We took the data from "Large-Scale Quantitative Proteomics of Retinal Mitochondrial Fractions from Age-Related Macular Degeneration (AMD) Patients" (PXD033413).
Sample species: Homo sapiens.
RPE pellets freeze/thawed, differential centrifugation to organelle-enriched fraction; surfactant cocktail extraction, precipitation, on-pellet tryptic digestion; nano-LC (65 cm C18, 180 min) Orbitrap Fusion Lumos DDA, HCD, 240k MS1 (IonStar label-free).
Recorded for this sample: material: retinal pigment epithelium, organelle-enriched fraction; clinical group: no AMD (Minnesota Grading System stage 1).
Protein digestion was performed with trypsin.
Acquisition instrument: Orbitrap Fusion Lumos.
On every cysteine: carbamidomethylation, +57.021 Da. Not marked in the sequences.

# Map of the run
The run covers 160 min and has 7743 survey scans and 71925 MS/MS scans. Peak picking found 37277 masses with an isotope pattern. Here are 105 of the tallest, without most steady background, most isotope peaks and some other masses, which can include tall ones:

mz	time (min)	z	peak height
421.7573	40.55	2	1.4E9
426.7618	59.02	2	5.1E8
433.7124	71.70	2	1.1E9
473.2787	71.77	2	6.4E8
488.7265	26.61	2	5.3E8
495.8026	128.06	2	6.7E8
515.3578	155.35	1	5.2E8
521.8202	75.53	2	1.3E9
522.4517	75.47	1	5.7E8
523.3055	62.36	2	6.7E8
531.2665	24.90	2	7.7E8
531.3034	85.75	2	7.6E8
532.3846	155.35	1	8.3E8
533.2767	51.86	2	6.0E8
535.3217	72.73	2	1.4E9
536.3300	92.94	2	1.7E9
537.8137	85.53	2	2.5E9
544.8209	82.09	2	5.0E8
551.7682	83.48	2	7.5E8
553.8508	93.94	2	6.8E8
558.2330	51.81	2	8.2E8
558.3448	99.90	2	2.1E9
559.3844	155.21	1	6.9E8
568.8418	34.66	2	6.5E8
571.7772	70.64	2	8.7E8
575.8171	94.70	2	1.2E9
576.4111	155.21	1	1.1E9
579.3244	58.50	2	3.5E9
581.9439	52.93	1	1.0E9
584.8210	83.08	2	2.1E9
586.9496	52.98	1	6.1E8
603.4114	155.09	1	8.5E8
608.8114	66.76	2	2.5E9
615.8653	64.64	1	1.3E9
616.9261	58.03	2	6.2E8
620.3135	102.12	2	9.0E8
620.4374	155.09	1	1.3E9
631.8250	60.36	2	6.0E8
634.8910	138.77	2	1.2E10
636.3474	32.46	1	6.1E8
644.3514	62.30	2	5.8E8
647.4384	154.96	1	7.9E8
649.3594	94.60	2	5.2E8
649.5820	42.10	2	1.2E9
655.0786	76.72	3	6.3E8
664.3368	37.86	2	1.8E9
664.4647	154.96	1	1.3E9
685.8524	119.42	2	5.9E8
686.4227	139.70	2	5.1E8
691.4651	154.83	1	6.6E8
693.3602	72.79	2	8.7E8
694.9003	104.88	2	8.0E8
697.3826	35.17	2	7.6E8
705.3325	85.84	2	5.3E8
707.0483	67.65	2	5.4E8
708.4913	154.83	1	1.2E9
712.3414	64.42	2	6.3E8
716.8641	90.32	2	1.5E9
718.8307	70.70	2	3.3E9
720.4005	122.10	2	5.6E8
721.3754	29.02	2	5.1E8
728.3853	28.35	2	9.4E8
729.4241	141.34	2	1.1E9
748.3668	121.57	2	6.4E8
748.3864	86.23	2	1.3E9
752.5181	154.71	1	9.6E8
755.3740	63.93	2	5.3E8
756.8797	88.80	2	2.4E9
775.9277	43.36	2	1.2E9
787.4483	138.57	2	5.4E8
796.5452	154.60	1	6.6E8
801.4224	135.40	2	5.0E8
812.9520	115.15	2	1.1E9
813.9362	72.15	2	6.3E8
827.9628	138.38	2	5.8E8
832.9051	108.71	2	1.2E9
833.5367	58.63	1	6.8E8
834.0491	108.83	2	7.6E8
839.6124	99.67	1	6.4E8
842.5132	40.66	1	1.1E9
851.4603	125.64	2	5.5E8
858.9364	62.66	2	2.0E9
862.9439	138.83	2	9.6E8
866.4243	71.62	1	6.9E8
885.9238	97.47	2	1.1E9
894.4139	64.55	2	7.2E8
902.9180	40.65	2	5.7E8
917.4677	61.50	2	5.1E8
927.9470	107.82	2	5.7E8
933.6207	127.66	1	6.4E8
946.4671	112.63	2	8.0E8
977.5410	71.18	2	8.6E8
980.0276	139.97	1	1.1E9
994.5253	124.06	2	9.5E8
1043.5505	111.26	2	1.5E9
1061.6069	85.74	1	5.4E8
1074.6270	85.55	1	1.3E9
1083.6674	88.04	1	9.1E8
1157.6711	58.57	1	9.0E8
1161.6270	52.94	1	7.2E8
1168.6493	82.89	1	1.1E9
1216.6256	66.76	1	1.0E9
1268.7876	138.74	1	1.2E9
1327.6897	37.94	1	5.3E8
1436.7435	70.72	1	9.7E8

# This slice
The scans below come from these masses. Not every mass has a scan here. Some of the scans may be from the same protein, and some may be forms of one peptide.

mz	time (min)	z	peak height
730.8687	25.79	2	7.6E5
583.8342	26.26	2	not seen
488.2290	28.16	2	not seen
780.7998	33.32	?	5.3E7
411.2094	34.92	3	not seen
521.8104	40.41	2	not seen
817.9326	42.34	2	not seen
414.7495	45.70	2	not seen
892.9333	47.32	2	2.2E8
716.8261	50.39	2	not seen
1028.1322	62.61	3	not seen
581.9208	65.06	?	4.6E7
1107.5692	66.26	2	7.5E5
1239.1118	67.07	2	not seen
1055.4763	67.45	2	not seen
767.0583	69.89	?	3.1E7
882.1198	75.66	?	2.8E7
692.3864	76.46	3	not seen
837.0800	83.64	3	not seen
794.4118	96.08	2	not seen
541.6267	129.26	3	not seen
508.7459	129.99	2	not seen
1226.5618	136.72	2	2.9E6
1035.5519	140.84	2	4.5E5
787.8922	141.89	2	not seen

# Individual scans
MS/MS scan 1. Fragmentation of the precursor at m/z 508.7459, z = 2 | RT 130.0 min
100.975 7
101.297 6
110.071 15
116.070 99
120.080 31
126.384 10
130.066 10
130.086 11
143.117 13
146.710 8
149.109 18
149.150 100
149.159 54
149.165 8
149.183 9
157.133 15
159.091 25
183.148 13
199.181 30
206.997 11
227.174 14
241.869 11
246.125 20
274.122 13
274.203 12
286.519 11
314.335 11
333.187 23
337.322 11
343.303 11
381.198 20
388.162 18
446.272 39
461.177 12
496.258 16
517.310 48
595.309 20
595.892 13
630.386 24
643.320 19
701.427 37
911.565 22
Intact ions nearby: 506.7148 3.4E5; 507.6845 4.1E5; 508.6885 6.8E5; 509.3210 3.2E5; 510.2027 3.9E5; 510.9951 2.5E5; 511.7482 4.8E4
Candidate peptides: {"CLNVDWIP": "85%"}
Protein: Prolyl endopeptidase (PREP, P48147)
Matched peaks: 116.070 (y1), 274.122 (b2), 388.162 (b3), 246.125 (a2), 159.091 (immonium W)
Likely interfering peptide: LLDPSSPLALALSAR, 3+, precursor 508.63. Ions: 227.174 (b2), 333.187 (y3), 446.272 (y4), 517.310 (y5), 701.427 (y7), 911.565 (y9)

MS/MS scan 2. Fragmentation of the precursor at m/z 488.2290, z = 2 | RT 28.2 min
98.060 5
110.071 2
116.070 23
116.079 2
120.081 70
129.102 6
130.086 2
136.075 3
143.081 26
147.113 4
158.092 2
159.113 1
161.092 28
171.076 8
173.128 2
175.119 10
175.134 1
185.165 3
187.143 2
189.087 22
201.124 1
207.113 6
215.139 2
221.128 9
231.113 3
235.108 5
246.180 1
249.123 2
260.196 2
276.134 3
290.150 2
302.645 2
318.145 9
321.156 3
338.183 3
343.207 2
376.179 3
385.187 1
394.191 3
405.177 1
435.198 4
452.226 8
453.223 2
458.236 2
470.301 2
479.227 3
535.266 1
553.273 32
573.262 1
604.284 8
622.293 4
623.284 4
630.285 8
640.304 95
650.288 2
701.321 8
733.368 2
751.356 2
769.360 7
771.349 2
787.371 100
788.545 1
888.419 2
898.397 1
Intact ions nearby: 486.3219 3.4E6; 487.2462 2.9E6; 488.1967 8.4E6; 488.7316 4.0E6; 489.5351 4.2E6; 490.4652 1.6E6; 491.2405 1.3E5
Candidate peptides: {"STFSTNYR": "99%"}
Protein: Keratin, type I cytoskeletal 18 (KRT18, P05783) (or a close relative)
Matched peaks: 175.119 (y1), 338.183 (y2), 452.226 (y3), 553.273 (y4), 640.304 (y5), 787.371 (y6), 394.191 (y6²⁺), 888.419 (y7), 189.087 (b2), 158.092 (y1-NH3), 321.156 (y2-NH3), 435.198 (y3-NH3), 535.266 (y4-H2O), 622.293 (y5-H2O), 623.284 (y5-NH3), 769.360 (y6-H2O), 385.187 (y6-H2O²⁺), 171.076 (b2-H2O), 318.145 (b3-H2O), 405.177 (b4-H2O), 161.092 (a2), 479.227 (p-H2O²⁺), 207.113 (FS-CO internal), 221.128 (TF-CO internal), 231.113 (TF-H2O internal), 235.108 (FS internal), 249.123 (TF internal), 120.081 (immonium F), 136.075 (immonium Y)

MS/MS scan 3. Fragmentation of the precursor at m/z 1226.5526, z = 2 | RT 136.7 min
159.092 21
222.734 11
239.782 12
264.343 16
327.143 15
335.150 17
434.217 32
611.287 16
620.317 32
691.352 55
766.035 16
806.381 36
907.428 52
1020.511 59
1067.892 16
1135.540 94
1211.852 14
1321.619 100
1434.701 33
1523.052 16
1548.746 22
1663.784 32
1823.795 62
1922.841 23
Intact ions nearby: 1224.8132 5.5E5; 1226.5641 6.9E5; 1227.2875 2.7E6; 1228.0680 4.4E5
Candidate peptides: {"GQWGTVCDNLWDLTDASVVCR": "99%"}
Protein: Galectin-3-binding protein (LGALS3BP, Q08380)
Matched peaks: 335.150 (y2), 434.217 (y3), 620.317 (y5), 691.352 (y6), 806.381 (y7), 907.428 (y8), 1020.511 (y9), 1135.540 (y10), 1321.619 (y11), 1434.701 (y12), 1548.746 (y13), 1663.784 (y14), 1823.795 (y15), 611.287 (b6-H2O), 159.092 (immonium W)

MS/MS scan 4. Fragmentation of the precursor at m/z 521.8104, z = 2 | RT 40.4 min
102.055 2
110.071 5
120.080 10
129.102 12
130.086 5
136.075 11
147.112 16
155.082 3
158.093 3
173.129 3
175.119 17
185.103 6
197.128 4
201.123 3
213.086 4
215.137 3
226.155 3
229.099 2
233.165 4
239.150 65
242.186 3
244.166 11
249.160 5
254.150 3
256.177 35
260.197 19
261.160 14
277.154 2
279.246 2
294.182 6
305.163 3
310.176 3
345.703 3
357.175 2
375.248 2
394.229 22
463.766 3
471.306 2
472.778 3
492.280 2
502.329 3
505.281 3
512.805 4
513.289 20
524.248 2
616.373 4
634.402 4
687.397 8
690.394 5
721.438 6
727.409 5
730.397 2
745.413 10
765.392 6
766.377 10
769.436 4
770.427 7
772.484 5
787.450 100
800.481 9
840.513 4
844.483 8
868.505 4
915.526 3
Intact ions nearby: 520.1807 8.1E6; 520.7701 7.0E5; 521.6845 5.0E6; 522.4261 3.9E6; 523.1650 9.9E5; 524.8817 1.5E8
Candidate peptides: {"VRPPLASFR": "99%"}
Protein: Chloride channel protein 2 (CLCN2, P51788)
Matched peaks: 175.119 (y1), 690.394 (y6), 345.703 (y6²⁺), 787.450 (y7), 394.229 (y7²⁺), 256.177 (b2), 634.402 (b6), 721.438 (b7), 868.505 (b8), 158.093 (y1-NH3), 305.163 (y2-NH3), 769.436 (y7-H2O), 770.427 (y7-NH3), 463.766 (y8-NH3²⁺), 239.150 (b2-NH3), 840.513 (a8), 512.805 (p-H2O²⁺), 120.080 (immonium F)

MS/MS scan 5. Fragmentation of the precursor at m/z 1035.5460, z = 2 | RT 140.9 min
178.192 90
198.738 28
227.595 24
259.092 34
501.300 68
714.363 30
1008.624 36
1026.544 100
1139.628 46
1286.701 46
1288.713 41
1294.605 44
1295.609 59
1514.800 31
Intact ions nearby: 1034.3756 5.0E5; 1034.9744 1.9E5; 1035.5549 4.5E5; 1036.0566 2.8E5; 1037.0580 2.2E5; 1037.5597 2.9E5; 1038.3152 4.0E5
Candidate peptides: {"AEGLWNLFLPLEADPEKK": "60%"}
Protein: Acyl-CoA dehydrogenase family member 10 (ACAD10, Q6JQN1), if the peptide is right
Matched peaks: 501.300 (y4), 1026.544 (y9), 1139.628 (y10), 1286.701 (y11)

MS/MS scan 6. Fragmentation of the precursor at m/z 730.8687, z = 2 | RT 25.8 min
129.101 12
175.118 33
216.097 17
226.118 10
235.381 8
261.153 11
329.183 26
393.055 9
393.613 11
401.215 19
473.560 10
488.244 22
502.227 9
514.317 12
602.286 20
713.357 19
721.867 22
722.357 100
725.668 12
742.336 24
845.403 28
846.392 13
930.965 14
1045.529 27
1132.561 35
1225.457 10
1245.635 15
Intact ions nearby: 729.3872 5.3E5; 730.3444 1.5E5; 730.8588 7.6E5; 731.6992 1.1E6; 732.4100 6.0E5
Candidate peptides: {"QSLSSIDKNPSER": "98%"}
Protein: Brefeldin A-inhibited guanine nucleotide-exchange protein 2 (ARFGEF2, Q9Y6D5)
Matched peaks: 175.118 (y1), 488.244 (y4), 602.286 (y5), 845.403 (y7), 1045.529 (y9), 1132.561 (y10), 1245.635 (y11), 216.097 (b2), 329.183 (b3), 713.357 (b7-H2O), 721.867 (p-H2O²⁺), 722.357 (p-NH3²⁺)

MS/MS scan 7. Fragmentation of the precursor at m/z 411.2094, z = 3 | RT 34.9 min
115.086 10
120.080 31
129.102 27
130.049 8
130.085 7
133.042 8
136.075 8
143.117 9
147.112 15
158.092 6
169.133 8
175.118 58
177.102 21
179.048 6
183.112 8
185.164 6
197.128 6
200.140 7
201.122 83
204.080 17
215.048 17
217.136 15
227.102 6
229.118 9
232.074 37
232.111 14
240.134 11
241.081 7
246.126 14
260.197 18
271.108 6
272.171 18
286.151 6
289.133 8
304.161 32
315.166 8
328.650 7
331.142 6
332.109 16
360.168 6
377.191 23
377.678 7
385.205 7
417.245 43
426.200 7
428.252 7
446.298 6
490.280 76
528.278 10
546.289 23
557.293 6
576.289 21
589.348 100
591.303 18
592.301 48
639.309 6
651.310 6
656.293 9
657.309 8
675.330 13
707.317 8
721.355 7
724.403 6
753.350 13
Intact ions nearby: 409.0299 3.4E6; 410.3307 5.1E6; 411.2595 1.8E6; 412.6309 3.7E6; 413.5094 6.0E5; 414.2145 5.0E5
Candidate peptides: {"AKDLEEELER": "99%"}
Protein: Melanoma inhibitory activity protein 2 (MIA2, Q96PC5) (or a close relative)
Matched peaks: 175.118 (y1), 304.161 (y2), 417.245 (y3), 546.289 (y4), 675.330 (y5), 200.140 (b2), 315.166 (b3), 428.252 (b4), 557.293 (b5), 158.092 (y1-NH3), 286.151 (y2-H2O), 528.278 (y4-H2O), 183.112 (b2-NH3)

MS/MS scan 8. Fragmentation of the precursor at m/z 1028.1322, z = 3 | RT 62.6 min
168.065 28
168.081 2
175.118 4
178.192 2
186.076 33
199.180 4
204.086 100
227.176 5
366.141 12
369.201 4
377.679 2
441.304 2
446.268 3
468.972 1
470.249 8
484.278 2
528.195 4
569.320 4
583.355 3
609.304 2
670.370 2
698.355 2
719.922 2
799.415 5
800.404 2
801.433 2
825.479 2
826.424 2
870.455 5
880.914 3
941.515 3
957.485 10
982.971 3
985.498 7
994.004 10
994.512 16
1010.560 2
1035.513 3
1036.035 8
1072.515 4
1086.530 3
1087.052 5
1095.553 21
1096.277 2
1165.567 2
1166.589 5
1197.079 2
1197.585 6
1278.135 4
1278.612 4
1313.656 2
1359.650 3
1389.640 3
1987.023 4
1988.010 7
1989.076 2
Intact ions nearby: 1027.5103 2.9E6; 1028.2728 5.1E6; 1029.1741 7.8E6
Candidate peptides: {"ILLTCSLN(+1095.40)DSATEVTGHR": "90%"}
Protein: Basigin (BSG, P35613)
Matched peaks: 175.118 (y1), 369.201 (y3), 470.249 (y4), 569.320 (y5), 698.355 (y6), 799.415 (y7), 870.455 (y8), 957.485 (y9), 1072.515 (y10), 880.914 (y16²⁺), 227.176 (b2), 441.304 (b4), 670.370 (b6-H2O), 199.180 (a2), 168.065 (oxonium HexNAc-2H2O), 186.076 (oxonium HexNAc-H2O), 204.086 (oxonium HexNAc), 366.141 (oxonium HexHexNAc), 528.195 (oxonium Hex2HexNAc), 994.004 (Y0²⁺), 1095.553 (Y1²⁺), 1197.079 (Y2²⁺), 1987.023 (Y0), 994.512 (Y0²⁺ M+1), 1197.585 (Y2²⁺ M+1), 1988.010 (Y0 M+1)

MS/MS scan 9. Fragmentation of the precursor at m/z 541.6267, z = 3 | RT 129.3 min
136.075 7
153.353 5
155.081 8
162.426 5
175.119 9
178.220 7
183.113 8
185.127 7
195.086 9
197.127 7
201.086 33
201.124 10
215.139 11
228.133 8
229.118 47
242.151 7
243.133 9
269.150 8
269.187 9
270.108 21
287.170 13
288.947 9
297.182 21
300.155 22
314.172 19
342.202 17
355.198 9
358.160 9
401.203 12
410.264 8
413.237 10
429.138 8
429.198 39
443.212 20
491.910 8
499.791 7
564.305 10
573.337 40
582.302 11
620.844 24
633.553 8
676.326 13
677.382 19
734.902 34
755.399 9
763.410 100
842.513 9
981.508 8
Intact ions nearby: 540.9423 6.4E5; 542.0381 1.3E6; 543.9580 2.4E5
Candidate peptides: {"PGDLIEIFRPFYR": "99%"}
Protein: Phospholipase A and acyltransferase 3 (PLAAT3, P53816)
Matched peaks: 175.119 (y1), 582.302 (y4), 564.305 (y8²⁺), 620.844 (y9²⁺), 677.382 (y10²⁺), 734.902 (y11²⁺), 763.410 (y12²⁺), 155.081 (b2), 270.108 (b3), 342.202 (DLI internal), 136.075 (immonium Y)

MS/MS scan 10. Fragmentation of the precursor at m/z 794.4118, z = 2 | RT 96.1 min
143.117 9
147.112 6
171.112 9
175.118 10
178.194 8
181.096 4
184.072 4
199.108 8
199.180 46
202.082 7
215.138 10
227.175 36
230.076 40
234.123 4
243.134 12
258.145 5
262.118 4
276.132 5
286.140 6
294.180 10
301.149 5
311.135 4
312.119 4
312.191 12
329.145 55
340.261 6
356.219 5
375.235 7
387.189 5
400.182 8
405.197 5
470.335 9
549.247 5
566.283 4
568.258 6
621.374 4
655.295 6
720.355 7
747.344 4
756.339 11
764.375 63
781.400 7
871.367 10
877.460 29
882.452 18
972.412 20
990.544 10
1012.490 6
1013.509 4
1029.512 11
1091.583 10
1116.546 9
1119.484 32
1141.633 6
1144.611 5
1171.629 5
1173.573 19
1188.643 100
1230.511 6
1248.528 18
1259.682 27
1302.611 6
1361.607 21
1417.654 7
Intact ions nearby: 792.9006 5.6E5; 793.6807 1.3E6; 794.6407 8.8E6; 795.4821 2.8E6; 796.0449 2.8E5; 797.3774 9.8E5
Candidate peptides: {"NDVAPTIIPTPMYR": "99%"}
Protein: Cadherin-3 (CDH3, P22223)
Matched peaks: 175.118 (y1), 764.375 (y6), 877.460 (y7), 990.544 (y8), 1091.583 (y9), 1188.643 (y10), 1259.682 (y11), 230.076 (b2), 329.145 (b3), 400.182 (b4), 549.247 (y4-NH3), 747.344 (y6-NH3), 1171.629 (y10-NH3), 311.135 (b3-H2O), 312.119 (b3-NH3), 202.082 (a2), 301.149 (a3), 143.117 (VA-CO internal), 171.112 (VA internal), 181.096 (PT-H2O internal), 199.108 (PT internal), 199.180 (II-CO internal), 215.138 (TI internal), 227.175 (II internal), 286.140 (DVA internal), 294.180 (PTI-H2O internal), 312.191 (PTI internal)

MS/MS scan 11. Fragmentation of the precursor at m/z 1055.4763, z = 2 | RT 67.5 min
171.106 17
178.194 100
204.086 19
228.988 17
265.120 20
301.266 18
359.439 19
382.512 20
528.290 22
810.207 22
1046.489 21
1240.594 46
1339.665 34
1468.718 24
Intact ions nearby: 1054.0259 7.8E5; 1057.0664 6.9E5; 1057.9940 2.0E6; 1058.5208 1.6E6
Candidate peptides: {"EYEGYEVESSLKDASFEK": "60%"}
Protein: Melanoma inhibitory activity protein 2 (MIA2, Q96PC5), if the peptide is right
Matched peaks: 1240.594 (y11), 1339.665 (y12), 1468.718 (y13), 265.120 (a2), 1046.489 (p-H2O²⁺)

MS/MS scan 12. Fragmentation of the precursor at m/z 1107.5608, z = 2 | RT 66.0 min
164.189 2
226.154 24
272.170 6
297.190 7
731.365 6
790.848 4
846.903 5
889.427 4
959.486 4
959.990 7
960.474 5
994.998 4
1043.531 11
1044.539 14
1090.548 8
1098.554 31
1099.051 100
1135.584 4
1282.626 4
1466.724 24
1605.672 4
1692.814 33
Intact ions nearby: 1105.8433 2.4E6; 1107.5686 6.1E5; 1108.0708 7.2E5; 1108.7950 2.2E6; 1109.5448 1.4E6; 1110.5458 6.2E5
Candidate peptides: {"QPAPKPEPSFSEYASVQVPR": "90%"}
Protein: Tyrosine-protein phosphatase non-receptor type substrate 1 (SIRPA, P78324)
Matched peaks: 272.170 (y2), 1135.584 (y10), 1282.626 (y11), 1466.724 (y13), 1692.814 (y15), 846.903 (y15²⁺), 959.486 (y17²⁺), 994.998 (y18²⁺), 1043.531 (y19²⁺), 731.365 (b7-NH3), 1098.554 (p-H2O²⁺), 1099.051 (p-NH3²⁺), 226.154 (PK internal), 297.190 (APK internal), 959.990 (y17²⁺ M+1)

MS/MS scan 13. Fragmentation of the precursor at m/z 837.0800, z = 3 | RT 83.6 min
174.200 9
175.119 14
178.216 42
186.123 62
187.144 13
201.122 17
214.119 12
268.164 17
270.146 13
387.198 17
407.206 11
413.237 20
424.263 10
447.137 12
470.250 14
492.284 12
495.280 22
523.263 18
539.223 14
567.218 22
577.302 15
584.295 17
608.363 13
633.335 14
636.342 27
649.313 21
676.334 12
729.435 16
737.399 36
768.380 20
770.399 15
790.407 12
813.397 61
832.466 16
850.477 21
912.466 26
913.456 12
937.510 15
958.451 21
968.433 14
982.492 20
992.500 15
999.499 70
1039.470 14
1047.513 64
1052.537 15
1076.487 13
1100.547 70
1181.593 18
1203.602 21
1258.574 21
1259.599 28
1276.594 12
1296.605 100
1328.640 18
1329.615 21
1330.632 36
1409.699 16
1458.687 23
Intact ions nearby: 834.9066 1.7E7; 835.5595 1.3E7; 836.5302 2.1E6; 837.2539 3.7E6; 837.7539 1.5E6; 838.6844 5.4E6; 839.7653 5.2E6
Candidate peptides: {"SGLAGHLTLSDEDLTSVTQNHWK": "99%"}
Protein: Plexin-B3 (PLXNB3, Q9ULL4)
Matched peaks: 470.250 (y3), 584.295 (y4), 813.397 (y6), 407.206 (y6²⁺), 912.466 (y7), 999.499 (y8), 1100.547 (y9), 1328.640 (y11), 523.263 (b6), 636.342 (b7), 737.399 (b8), 850.477 (b9), 937.510 (b10), 1052.537 (b11), 1181.593 (b12), 1296.605 (b13), 1409.699 (b14), 982.492 (y8-NH3), 832.466 (b9-H2O), 201.122 (LS internal), 447.137 (SDED internal)

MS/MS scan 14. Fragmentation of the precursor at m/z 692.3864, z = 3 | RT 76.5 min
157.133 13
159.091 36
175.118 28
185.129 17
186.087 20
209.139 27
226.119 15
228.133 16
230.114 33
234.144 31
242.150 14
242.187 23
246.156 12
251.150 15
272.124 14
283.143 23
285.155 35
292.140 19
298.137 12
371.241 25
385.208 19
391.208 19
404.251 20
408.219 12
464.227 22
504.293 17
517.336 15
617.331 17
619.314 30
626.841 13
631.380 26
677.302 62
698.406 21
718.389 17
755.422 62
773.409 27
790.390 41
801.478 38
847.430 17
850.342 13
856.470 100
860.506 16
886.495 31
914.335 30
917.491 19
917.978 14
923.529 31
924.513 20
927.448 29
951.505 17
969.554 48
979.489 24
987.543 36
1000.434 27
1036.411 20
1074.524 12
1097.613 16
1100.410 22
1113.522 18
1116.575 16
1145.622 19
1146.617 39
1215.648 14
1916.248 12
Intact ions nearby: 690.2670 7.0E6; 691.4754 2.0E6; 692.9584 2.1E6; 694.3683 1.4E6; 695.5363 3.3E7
Candidate peptides: {"LKPGHVLDVEGEGLNLGISK": "99%"}
Protein: Plexin-B3 (PLXNB3, Q9ULL4)
Matched peaks: 234.144 (y2), 404.251 (y4), 517.336 (y5), 631.380 (y6), 801.478 (y8), 987.543 (y10), 1116.575 (y11), 1215.648 (y12), 917.491 (y18²⁺), 242.187 (b2), 860.506 (b8), 1145.622 (b11), 969.554 (y10-H2O), 856.470 (b17-NH3²⁺), 285.155 (GLN internal), 292.140 (PGH internal), 391.208 (PGHV internal), 504.293 (PGHVL internal)

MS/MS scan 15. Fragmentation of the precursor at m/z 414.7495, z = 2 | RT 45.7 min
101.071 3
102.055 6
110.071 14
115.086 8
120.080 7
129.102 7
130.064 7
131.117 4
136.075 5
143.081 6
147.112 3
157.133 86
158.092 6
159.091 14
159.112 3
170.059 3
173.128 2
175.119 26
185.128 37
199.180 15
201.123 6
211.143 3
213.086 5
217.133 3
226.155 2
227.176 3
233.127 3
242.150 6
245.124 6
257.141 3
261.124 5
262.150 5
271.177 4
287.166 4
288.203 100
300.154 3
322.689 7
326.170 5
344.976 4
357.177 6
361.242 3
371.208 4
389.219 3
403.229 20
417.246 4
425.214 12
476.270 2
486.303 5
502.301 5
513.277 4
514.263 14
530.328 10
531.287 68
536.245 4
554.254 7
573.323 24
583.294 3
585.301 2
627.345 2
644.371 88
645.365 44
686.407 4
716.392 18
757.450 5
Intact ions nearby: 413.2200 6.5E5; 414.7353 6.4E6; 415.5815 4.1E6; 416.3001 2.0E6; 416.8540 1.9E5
Candidate peptides: {"ALIQDIR": "95%"}
Protein: Vesicle transport protein SEC20 (BNIP1, Q12981) (or a close relative)
Matched peaks: 175.119 (y1), 288.203 (y2), 403.229 (y3), 531.287 (y4), 644.371 (y5), 322.689 (y5²⁺), 757.450 (y6), 185.128 (b2), 158.092 (y1-NH3), 271.177 (y2-NH3), 513.277 (y4-H2O), 514.263 (y4-NH3), 257.141 (y4-H2O²⁺), 627.345 (y5-NH3), 157.133 (a2), 199.180 (LI-CO internal), 227.176 (LI internal), 242.150 (IQ internal), 357.177 (IQD internal), 101.071 (immonium Q)
Likely interfering peptide: AALPDLTK, 2+, precursor 414.74. Ions: 143.081 (b2), 147.112 (y1), 361.242 (y3), 476.270 (y4), 573.323 (y5), 686.407 (y6)

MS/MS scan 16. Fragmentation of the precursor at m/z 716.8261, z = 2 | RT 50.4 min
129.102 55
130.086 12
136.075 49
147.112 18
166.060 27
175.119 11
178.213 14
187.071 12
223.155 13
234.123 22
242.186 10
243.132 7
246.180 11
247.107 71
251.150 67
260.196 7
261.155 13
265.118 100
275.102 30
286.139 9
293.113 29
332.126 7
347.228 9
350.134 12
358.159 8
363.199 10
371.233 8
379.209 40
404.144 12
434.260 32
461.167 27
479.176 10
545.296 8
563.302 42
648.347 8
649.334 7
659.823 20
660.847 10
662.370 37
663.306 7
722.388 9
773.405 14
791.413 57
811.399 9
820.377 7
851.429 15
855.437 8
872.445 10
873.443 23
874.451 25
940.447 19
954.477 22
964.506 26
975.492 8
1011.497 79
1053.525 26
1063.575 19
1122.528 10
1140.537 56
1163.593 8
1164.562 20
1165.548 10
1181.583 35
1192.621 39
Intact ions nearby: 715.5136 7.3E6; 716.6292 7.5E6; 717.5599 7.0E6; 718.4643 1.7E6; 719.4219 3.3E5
Candidate peptides: {"EYEGYEVESSLK": "99%"}
Protein: Melanoma inhibitory activity protein 2 (MIA2, Q96PC5) (or a close relative)
Matched peaks: 147.112 (y1), 260.196 (y2), 347.228 (y3), 434.260 (y4), 563.302 (y5), 662.370 (y6), 791.413 (y7), 954.477 (y8), 1011.497 (y9), 1140.537 (y10), 293.113 (b2), 479.176 (b4), 129.102 (y1-H2O), 130.086 (y1-NH3), 545.296 (y5-H2O), 773.405 (y7-H2O), 1122.528 (y10-H2O), 275.102 (b2-H2O), 404.144 (b3-H2O), 461.167 (b4-H2O), 265.118 (a2), 187.071 (EG internal), 332.126 (YEG-H2O internal), 350.134 (YEG internal), 358.159 (EVE internal), 136.075 (immonium Y)
Likely interfering peptide: LKEVLEYNAIGGK, 2+, precursor 717.40. Ions: 242.186 (b2), 261.155 (y3), 851.429 (y8), 964.506 (y9), 1063.575 (y10), 1192.621 (y11)

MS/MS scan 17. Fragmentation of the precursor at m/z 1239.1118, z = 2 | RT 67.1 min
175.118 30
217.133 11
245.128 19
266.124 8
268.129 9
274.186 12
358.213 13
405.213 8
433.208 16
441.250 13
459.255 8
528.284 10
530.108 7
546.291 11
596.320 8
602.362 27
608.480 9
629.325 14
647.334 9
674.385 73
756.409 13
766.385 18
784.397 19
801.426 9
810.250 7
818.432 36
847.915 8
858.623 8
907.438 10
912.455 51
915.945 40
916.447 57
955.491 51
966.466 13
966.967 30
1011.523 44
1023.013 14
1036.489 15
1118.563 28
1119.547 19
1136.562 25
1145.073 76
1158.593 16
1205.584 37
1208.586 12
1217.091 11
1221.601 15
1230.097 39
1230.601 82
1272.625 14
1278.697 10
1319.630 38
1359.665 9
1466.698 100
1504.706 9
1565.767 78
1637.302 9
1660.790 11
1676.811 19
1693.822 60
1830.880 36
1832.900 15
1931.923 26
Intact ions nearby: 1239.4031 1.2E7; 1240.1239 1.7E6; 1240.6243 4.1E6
Candidate peptides: {"TSPFLTHQVFNSYHSETNIVR": "99%"}
Protein: Glycine dehydrogenase (decarboxylating), mitochondrial (GLDC, P23378)
Matched peaks: 175.118 (y1), 274.186 (y2), 602.362 (y5), 818.432 (y7), 955.491 (y8), 1118.563 (y9), 1205.584 (y10), 1319.630 (y11), 1466.698 (y12), 1565.767 (y13), 1693.822 (y14), 1830.880 (y15), 915.945 (y15²⁺), 1931.923 (y16), 966.466 (y16²⁺), 1023.013 (y17²⁺), 1145.073 (y19²⁺), 433.208 (b4), 546.291 (b5), 647.334 (b6), 784.397 (b7), 912.455 (b8), 1011.523 (b9), 1158.593 (b10), 1272.625 (b11), 1359.665 (b12), 1676.811 (y14-NH3), 907.438 (y15-NH3²⁺), 1136.562 (y19-NH3²⁺), 268.129 (b3-H2O), 528.284 (b5-H2O), 629.325 (b6-H2O), 766.385 (b7-H2O), 1504.706 (b13-H2O), 405.213 (a4), 1230.097 (p-H2O²⁺), 1230.601 (p-NH3²⁺), 217.133 (PF-CO internal), 245.128 (PF internal), 266.124 (HQ internal), 358.213 (PFL internal), 596.320 (PFLTH internal), 916.447 (y15²⁺ M+1), 966.967 (y16²⁺ M+1)

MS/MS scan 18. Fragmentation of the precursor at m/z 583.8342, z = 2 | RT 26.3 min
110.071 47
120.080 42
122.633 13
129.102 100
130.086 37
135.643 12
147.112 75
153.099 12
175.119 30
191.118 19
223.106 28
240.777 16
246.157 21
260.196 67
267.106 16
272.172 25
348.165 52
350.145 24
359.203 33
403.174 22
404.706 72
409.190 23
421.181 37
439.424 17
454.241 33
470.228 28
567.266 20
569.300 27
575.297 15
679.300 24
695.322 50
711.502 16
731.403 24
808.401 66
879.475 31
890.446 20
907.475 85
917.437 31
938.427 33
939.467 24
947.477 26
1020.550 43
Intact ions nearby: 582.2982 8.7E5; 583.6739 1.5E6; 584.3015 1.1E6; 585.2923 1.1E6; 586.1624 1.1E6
Candidate peptides: {"RHDSAQLVLK": "99%"}
Protein: Disintegrin and metalloproteinase domain-containing protein 9 (ADAM9, Q13443)
Matched peaks: 147.112 (y1), 260.196 (y2), 409.190 (b3), 567.266 (b5), 695.322 (b6), 348.165 (b6²⁺), 808.401 (b7), 404.706 (b7²⁺), 907.475 (b8), 454.241 (b8²⁺), 1020.550 (b9), 129.102 (y1-H2O), 130.086 (y1-NH3), 890.446 (b8-NH3), 879.475 (a8), 110.071 (immonium H)

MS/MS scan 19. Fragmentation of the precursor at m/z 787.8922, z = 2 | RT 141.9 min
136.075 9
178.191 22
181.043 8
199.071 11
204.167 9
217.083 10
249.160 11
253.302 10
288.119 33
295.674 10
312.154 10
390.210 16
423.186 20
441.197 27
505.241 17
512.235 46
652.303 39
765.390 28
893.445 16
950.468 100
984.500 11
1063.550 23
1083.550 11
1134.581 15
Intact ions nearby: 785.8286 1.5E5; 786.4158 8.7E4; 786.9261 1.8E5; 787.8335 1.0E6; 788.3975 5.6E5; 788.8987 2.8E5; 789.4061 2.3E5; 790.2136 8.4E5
Candidate peptides: {"(-18.01)-ELSEALGQIFDSQR": "75%"}
Protein: Galectin-3-binding protein (LGALS3BP, Q08380), if the peptide is right
Matched peaks: 390.210 (y3), 505.241 (y4), 652.303 (y5), 765.390 (y6), 893.445 (y7), 950.468 (y8), 1063.550 (y9), 1134.581 (y10), 312.154 (b3), 441.197 (b4), 512.235 (b5), 423.186 (b4-H2O), 199.071 (SE-H2O internal), 217.083 (SE internal), 288.119 (SEA internal)

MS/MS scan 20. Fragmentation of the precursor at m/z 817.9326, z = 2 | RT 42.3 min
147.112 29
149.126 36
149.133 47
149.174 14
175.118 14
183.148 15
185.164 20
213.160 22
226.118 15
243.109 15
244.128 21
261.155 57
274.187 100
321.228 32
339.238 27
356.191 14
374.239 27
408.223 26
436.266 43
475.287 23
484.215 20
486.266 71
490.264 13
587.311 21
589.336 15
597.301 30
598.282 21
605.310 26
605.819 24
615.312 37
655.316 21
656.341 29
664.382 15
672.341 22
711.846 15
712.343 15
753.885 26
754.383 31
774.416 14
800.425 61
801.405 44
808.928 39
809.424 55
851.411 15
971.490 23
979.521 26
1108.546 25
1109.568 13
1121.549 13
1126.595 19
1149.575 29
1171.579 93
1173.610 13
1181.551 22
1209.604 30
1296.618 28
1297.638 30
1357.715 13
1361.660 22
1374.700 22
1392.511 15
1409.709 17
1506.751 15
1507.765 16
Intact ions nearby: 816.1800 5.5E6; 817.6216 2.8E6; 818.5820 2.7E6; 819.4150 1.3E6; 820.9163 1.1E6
Candidate peptides: {"KPISTHTVDFTFNK": "99%"}
Protein: Integrin beta-5 (ITGB5, P18084)
Matched peaks: 147.112 (y1), 261.155 (y2), 408.223 (y3), 656.341 (y5), 971.490 (y8), 1108.546 (y9), 1209.604 (y10), 605.310 (y10²⁺), 1296.618 (y11), 1409.709 (y12), 1506.751 (y13), 753.885 (y13²⁺), 339.238 (b3), 664.382 (b6), 979.521 (b9), 490.264 (b9²⁺), 1126.595 (b10), 1374.700 (b12), 244.128 (y2-NH3), 321.228 (b3-H2O), 1109.568 (b10-NH3), 605.819 (b11-NH3²⁺), 808.928 (p-H2O²⁺), 809.424 (p-NH3²⁺), 754.383 (y13²⁺ M+1), 1507.765 (y13 M+1)

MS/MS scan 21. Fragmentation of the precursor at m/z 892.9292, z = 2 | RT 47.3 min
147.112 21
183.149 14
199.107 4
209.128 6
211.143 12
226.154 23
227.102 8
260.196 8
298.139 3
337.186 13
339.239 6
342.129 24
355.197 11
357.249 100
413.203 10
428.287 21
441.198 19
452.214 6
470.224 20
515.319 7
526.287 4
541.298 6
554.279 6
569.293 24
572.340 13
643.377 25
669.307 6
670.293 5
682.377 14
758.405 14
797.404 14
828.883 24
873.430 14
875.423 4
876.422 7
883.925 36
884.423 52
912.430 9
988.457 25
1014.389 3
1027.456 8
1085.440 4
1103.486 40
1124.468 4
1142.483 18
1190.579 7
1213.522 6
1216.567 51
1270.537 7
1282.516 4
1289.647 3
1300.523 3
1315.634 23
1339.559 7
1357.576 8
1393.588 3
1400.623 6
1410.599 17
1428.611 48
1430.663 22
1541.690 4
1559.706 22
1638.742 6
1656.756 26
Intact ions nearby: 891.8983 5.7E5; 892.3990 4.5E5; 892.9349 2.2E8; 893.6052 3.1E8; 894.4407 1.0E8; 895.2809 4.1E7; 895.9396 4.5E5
Candidate peptides: {"KPEDVLDDDDAGSAPLK": "99%"}
Protein: Basigin (BSG, P35613)
Matched peaks: 147.112 (y1), 260.196 (y2), 357.249 (y3), 428.287 (y4), 515.319 (y5), 572.340 (y6), 643.377 (y7), 758.405 (y8), 873.430 (y9), 988.457 (y10), 1103.486 (y11), 1216.567 (y12), 1315.634 (y13), 1430.663 (y14), 1559.706 (y15), 1656.756 (y16), 828.883 (y16²⁺), 226.154 (b2), 355.197 (b3), 470.224 (b4), 569.293 (b5), 682.377 (b6), 797.404 (b7), 912.430 (b8), 1027.456 (b9), 1142.483 (b10), 1213.522 (b11), 1270.537 (b12), 1357.576 (b13), 1428.611 (b14), 1638.742 (b16), 339.239 (y3-H2O), 1541.690 (y15-H2O), 209.128 (b2-NH3), 337.186 (b3-H2O), 452.214 (b4-H2O), 1124.468 (b10-H2O), 1339.559 (b13-H2O), 1410.599 (b14-H2O), 541.298 (a5), 1400.623 (a14), 883.925 (p-H2O²⁺), 884.423 (p-NH3²⁺), 183.149 (PL-CO internal), 199.107 (PE-CO internal), 211.143 (PL internal), 227.102 (PE internal), 342.129 (PED internal), 441.198 (PEDV internal), 554.279 (PEDVL internal), 669.307 (PEDVLD internal)

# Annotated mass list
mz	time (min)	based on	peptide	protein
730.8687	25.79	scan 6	QSLSSIDKNPSER	ARFGEF2
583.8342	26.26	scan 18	RHDSAQLVLK	ADAM9
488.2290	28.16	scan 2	STFSTNYR	KRT18 (or a close relative)
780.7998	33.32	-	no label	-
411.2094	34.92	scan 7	AKDLEEELER	MIA2 (or a close relative)
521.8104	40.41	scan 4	VRPPLASFR	CLCN2
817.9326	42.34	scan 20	KPISTHTVDFTFNK	ITGB5
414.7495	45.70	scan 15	ALIQDIR	BNIP1 (or a close relative)
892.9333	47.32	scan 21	KPEDVLDDDDAGSAPLK	BSG
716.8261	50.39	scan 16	EYEGYEVESSLK	MIA2 (or a close relative)
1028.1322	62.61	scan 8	ILLTCSLN(+1095.40)DSATEVTGHR	BSG
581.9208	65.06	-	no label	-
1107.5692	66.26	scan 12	QPAPKPEPSFSEYASVQVPR	SIRPA
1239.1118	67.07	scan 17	TSPFLTHQVFNSYHSETNIVR	GLDC
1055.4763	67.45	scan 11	EYEGYEVESSLKDASFEK (uncertain)	MIA2, if the peptide is right
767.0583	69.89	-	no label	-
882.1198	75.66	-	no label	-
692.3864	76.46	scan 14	LKPGHVLDVEGEGLNLGISK	PLXNB3
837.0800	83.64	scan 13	SGLAGHLTLSDEDLTSVTQNHWK	PLXNB3
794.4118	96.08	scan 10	NDVAPTIIPTPMYR	CDH3
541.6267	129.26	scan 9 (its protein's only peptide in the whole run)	PGDLIEIFRPFYR	PLAAT3 (rests on one peptide)
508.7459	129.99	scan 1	CLNVDWIP	PREP
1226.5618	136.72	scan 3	GQWGTVCDNLWDLTDASVVCR	LGALS3BP
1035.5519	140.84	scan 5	AEGLWNLFLPLEADPEKK (uncertain)	ACAD10, if the peptide is right
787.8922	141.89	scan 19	(-18.01)-ELSEALGQIFDSQR (uncertain)	LGALS3BP, if the peptide is right

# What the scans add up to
- Scans 7 and 16: 2 peptides of Melanoma inhibitory activity protein 2 (MIA2, Q96PC5). These scans cover residues 710-721 and 1043-1052 of its 1412 residues. Each could also come from a close relative. Scan 11 may belong here too.
- Scans 8 and 21: 2 peptides of Basigin (BSG, P35613). These scans cover residues 153-170 and 350-366 of its 385 residues.
- Scans 13 and 14: 2 peptides of Plexin-B3 (PLXNB3, Q9ULL4). These scans cover residues 1164-1183 and 1580-1602 of its 1909 residues.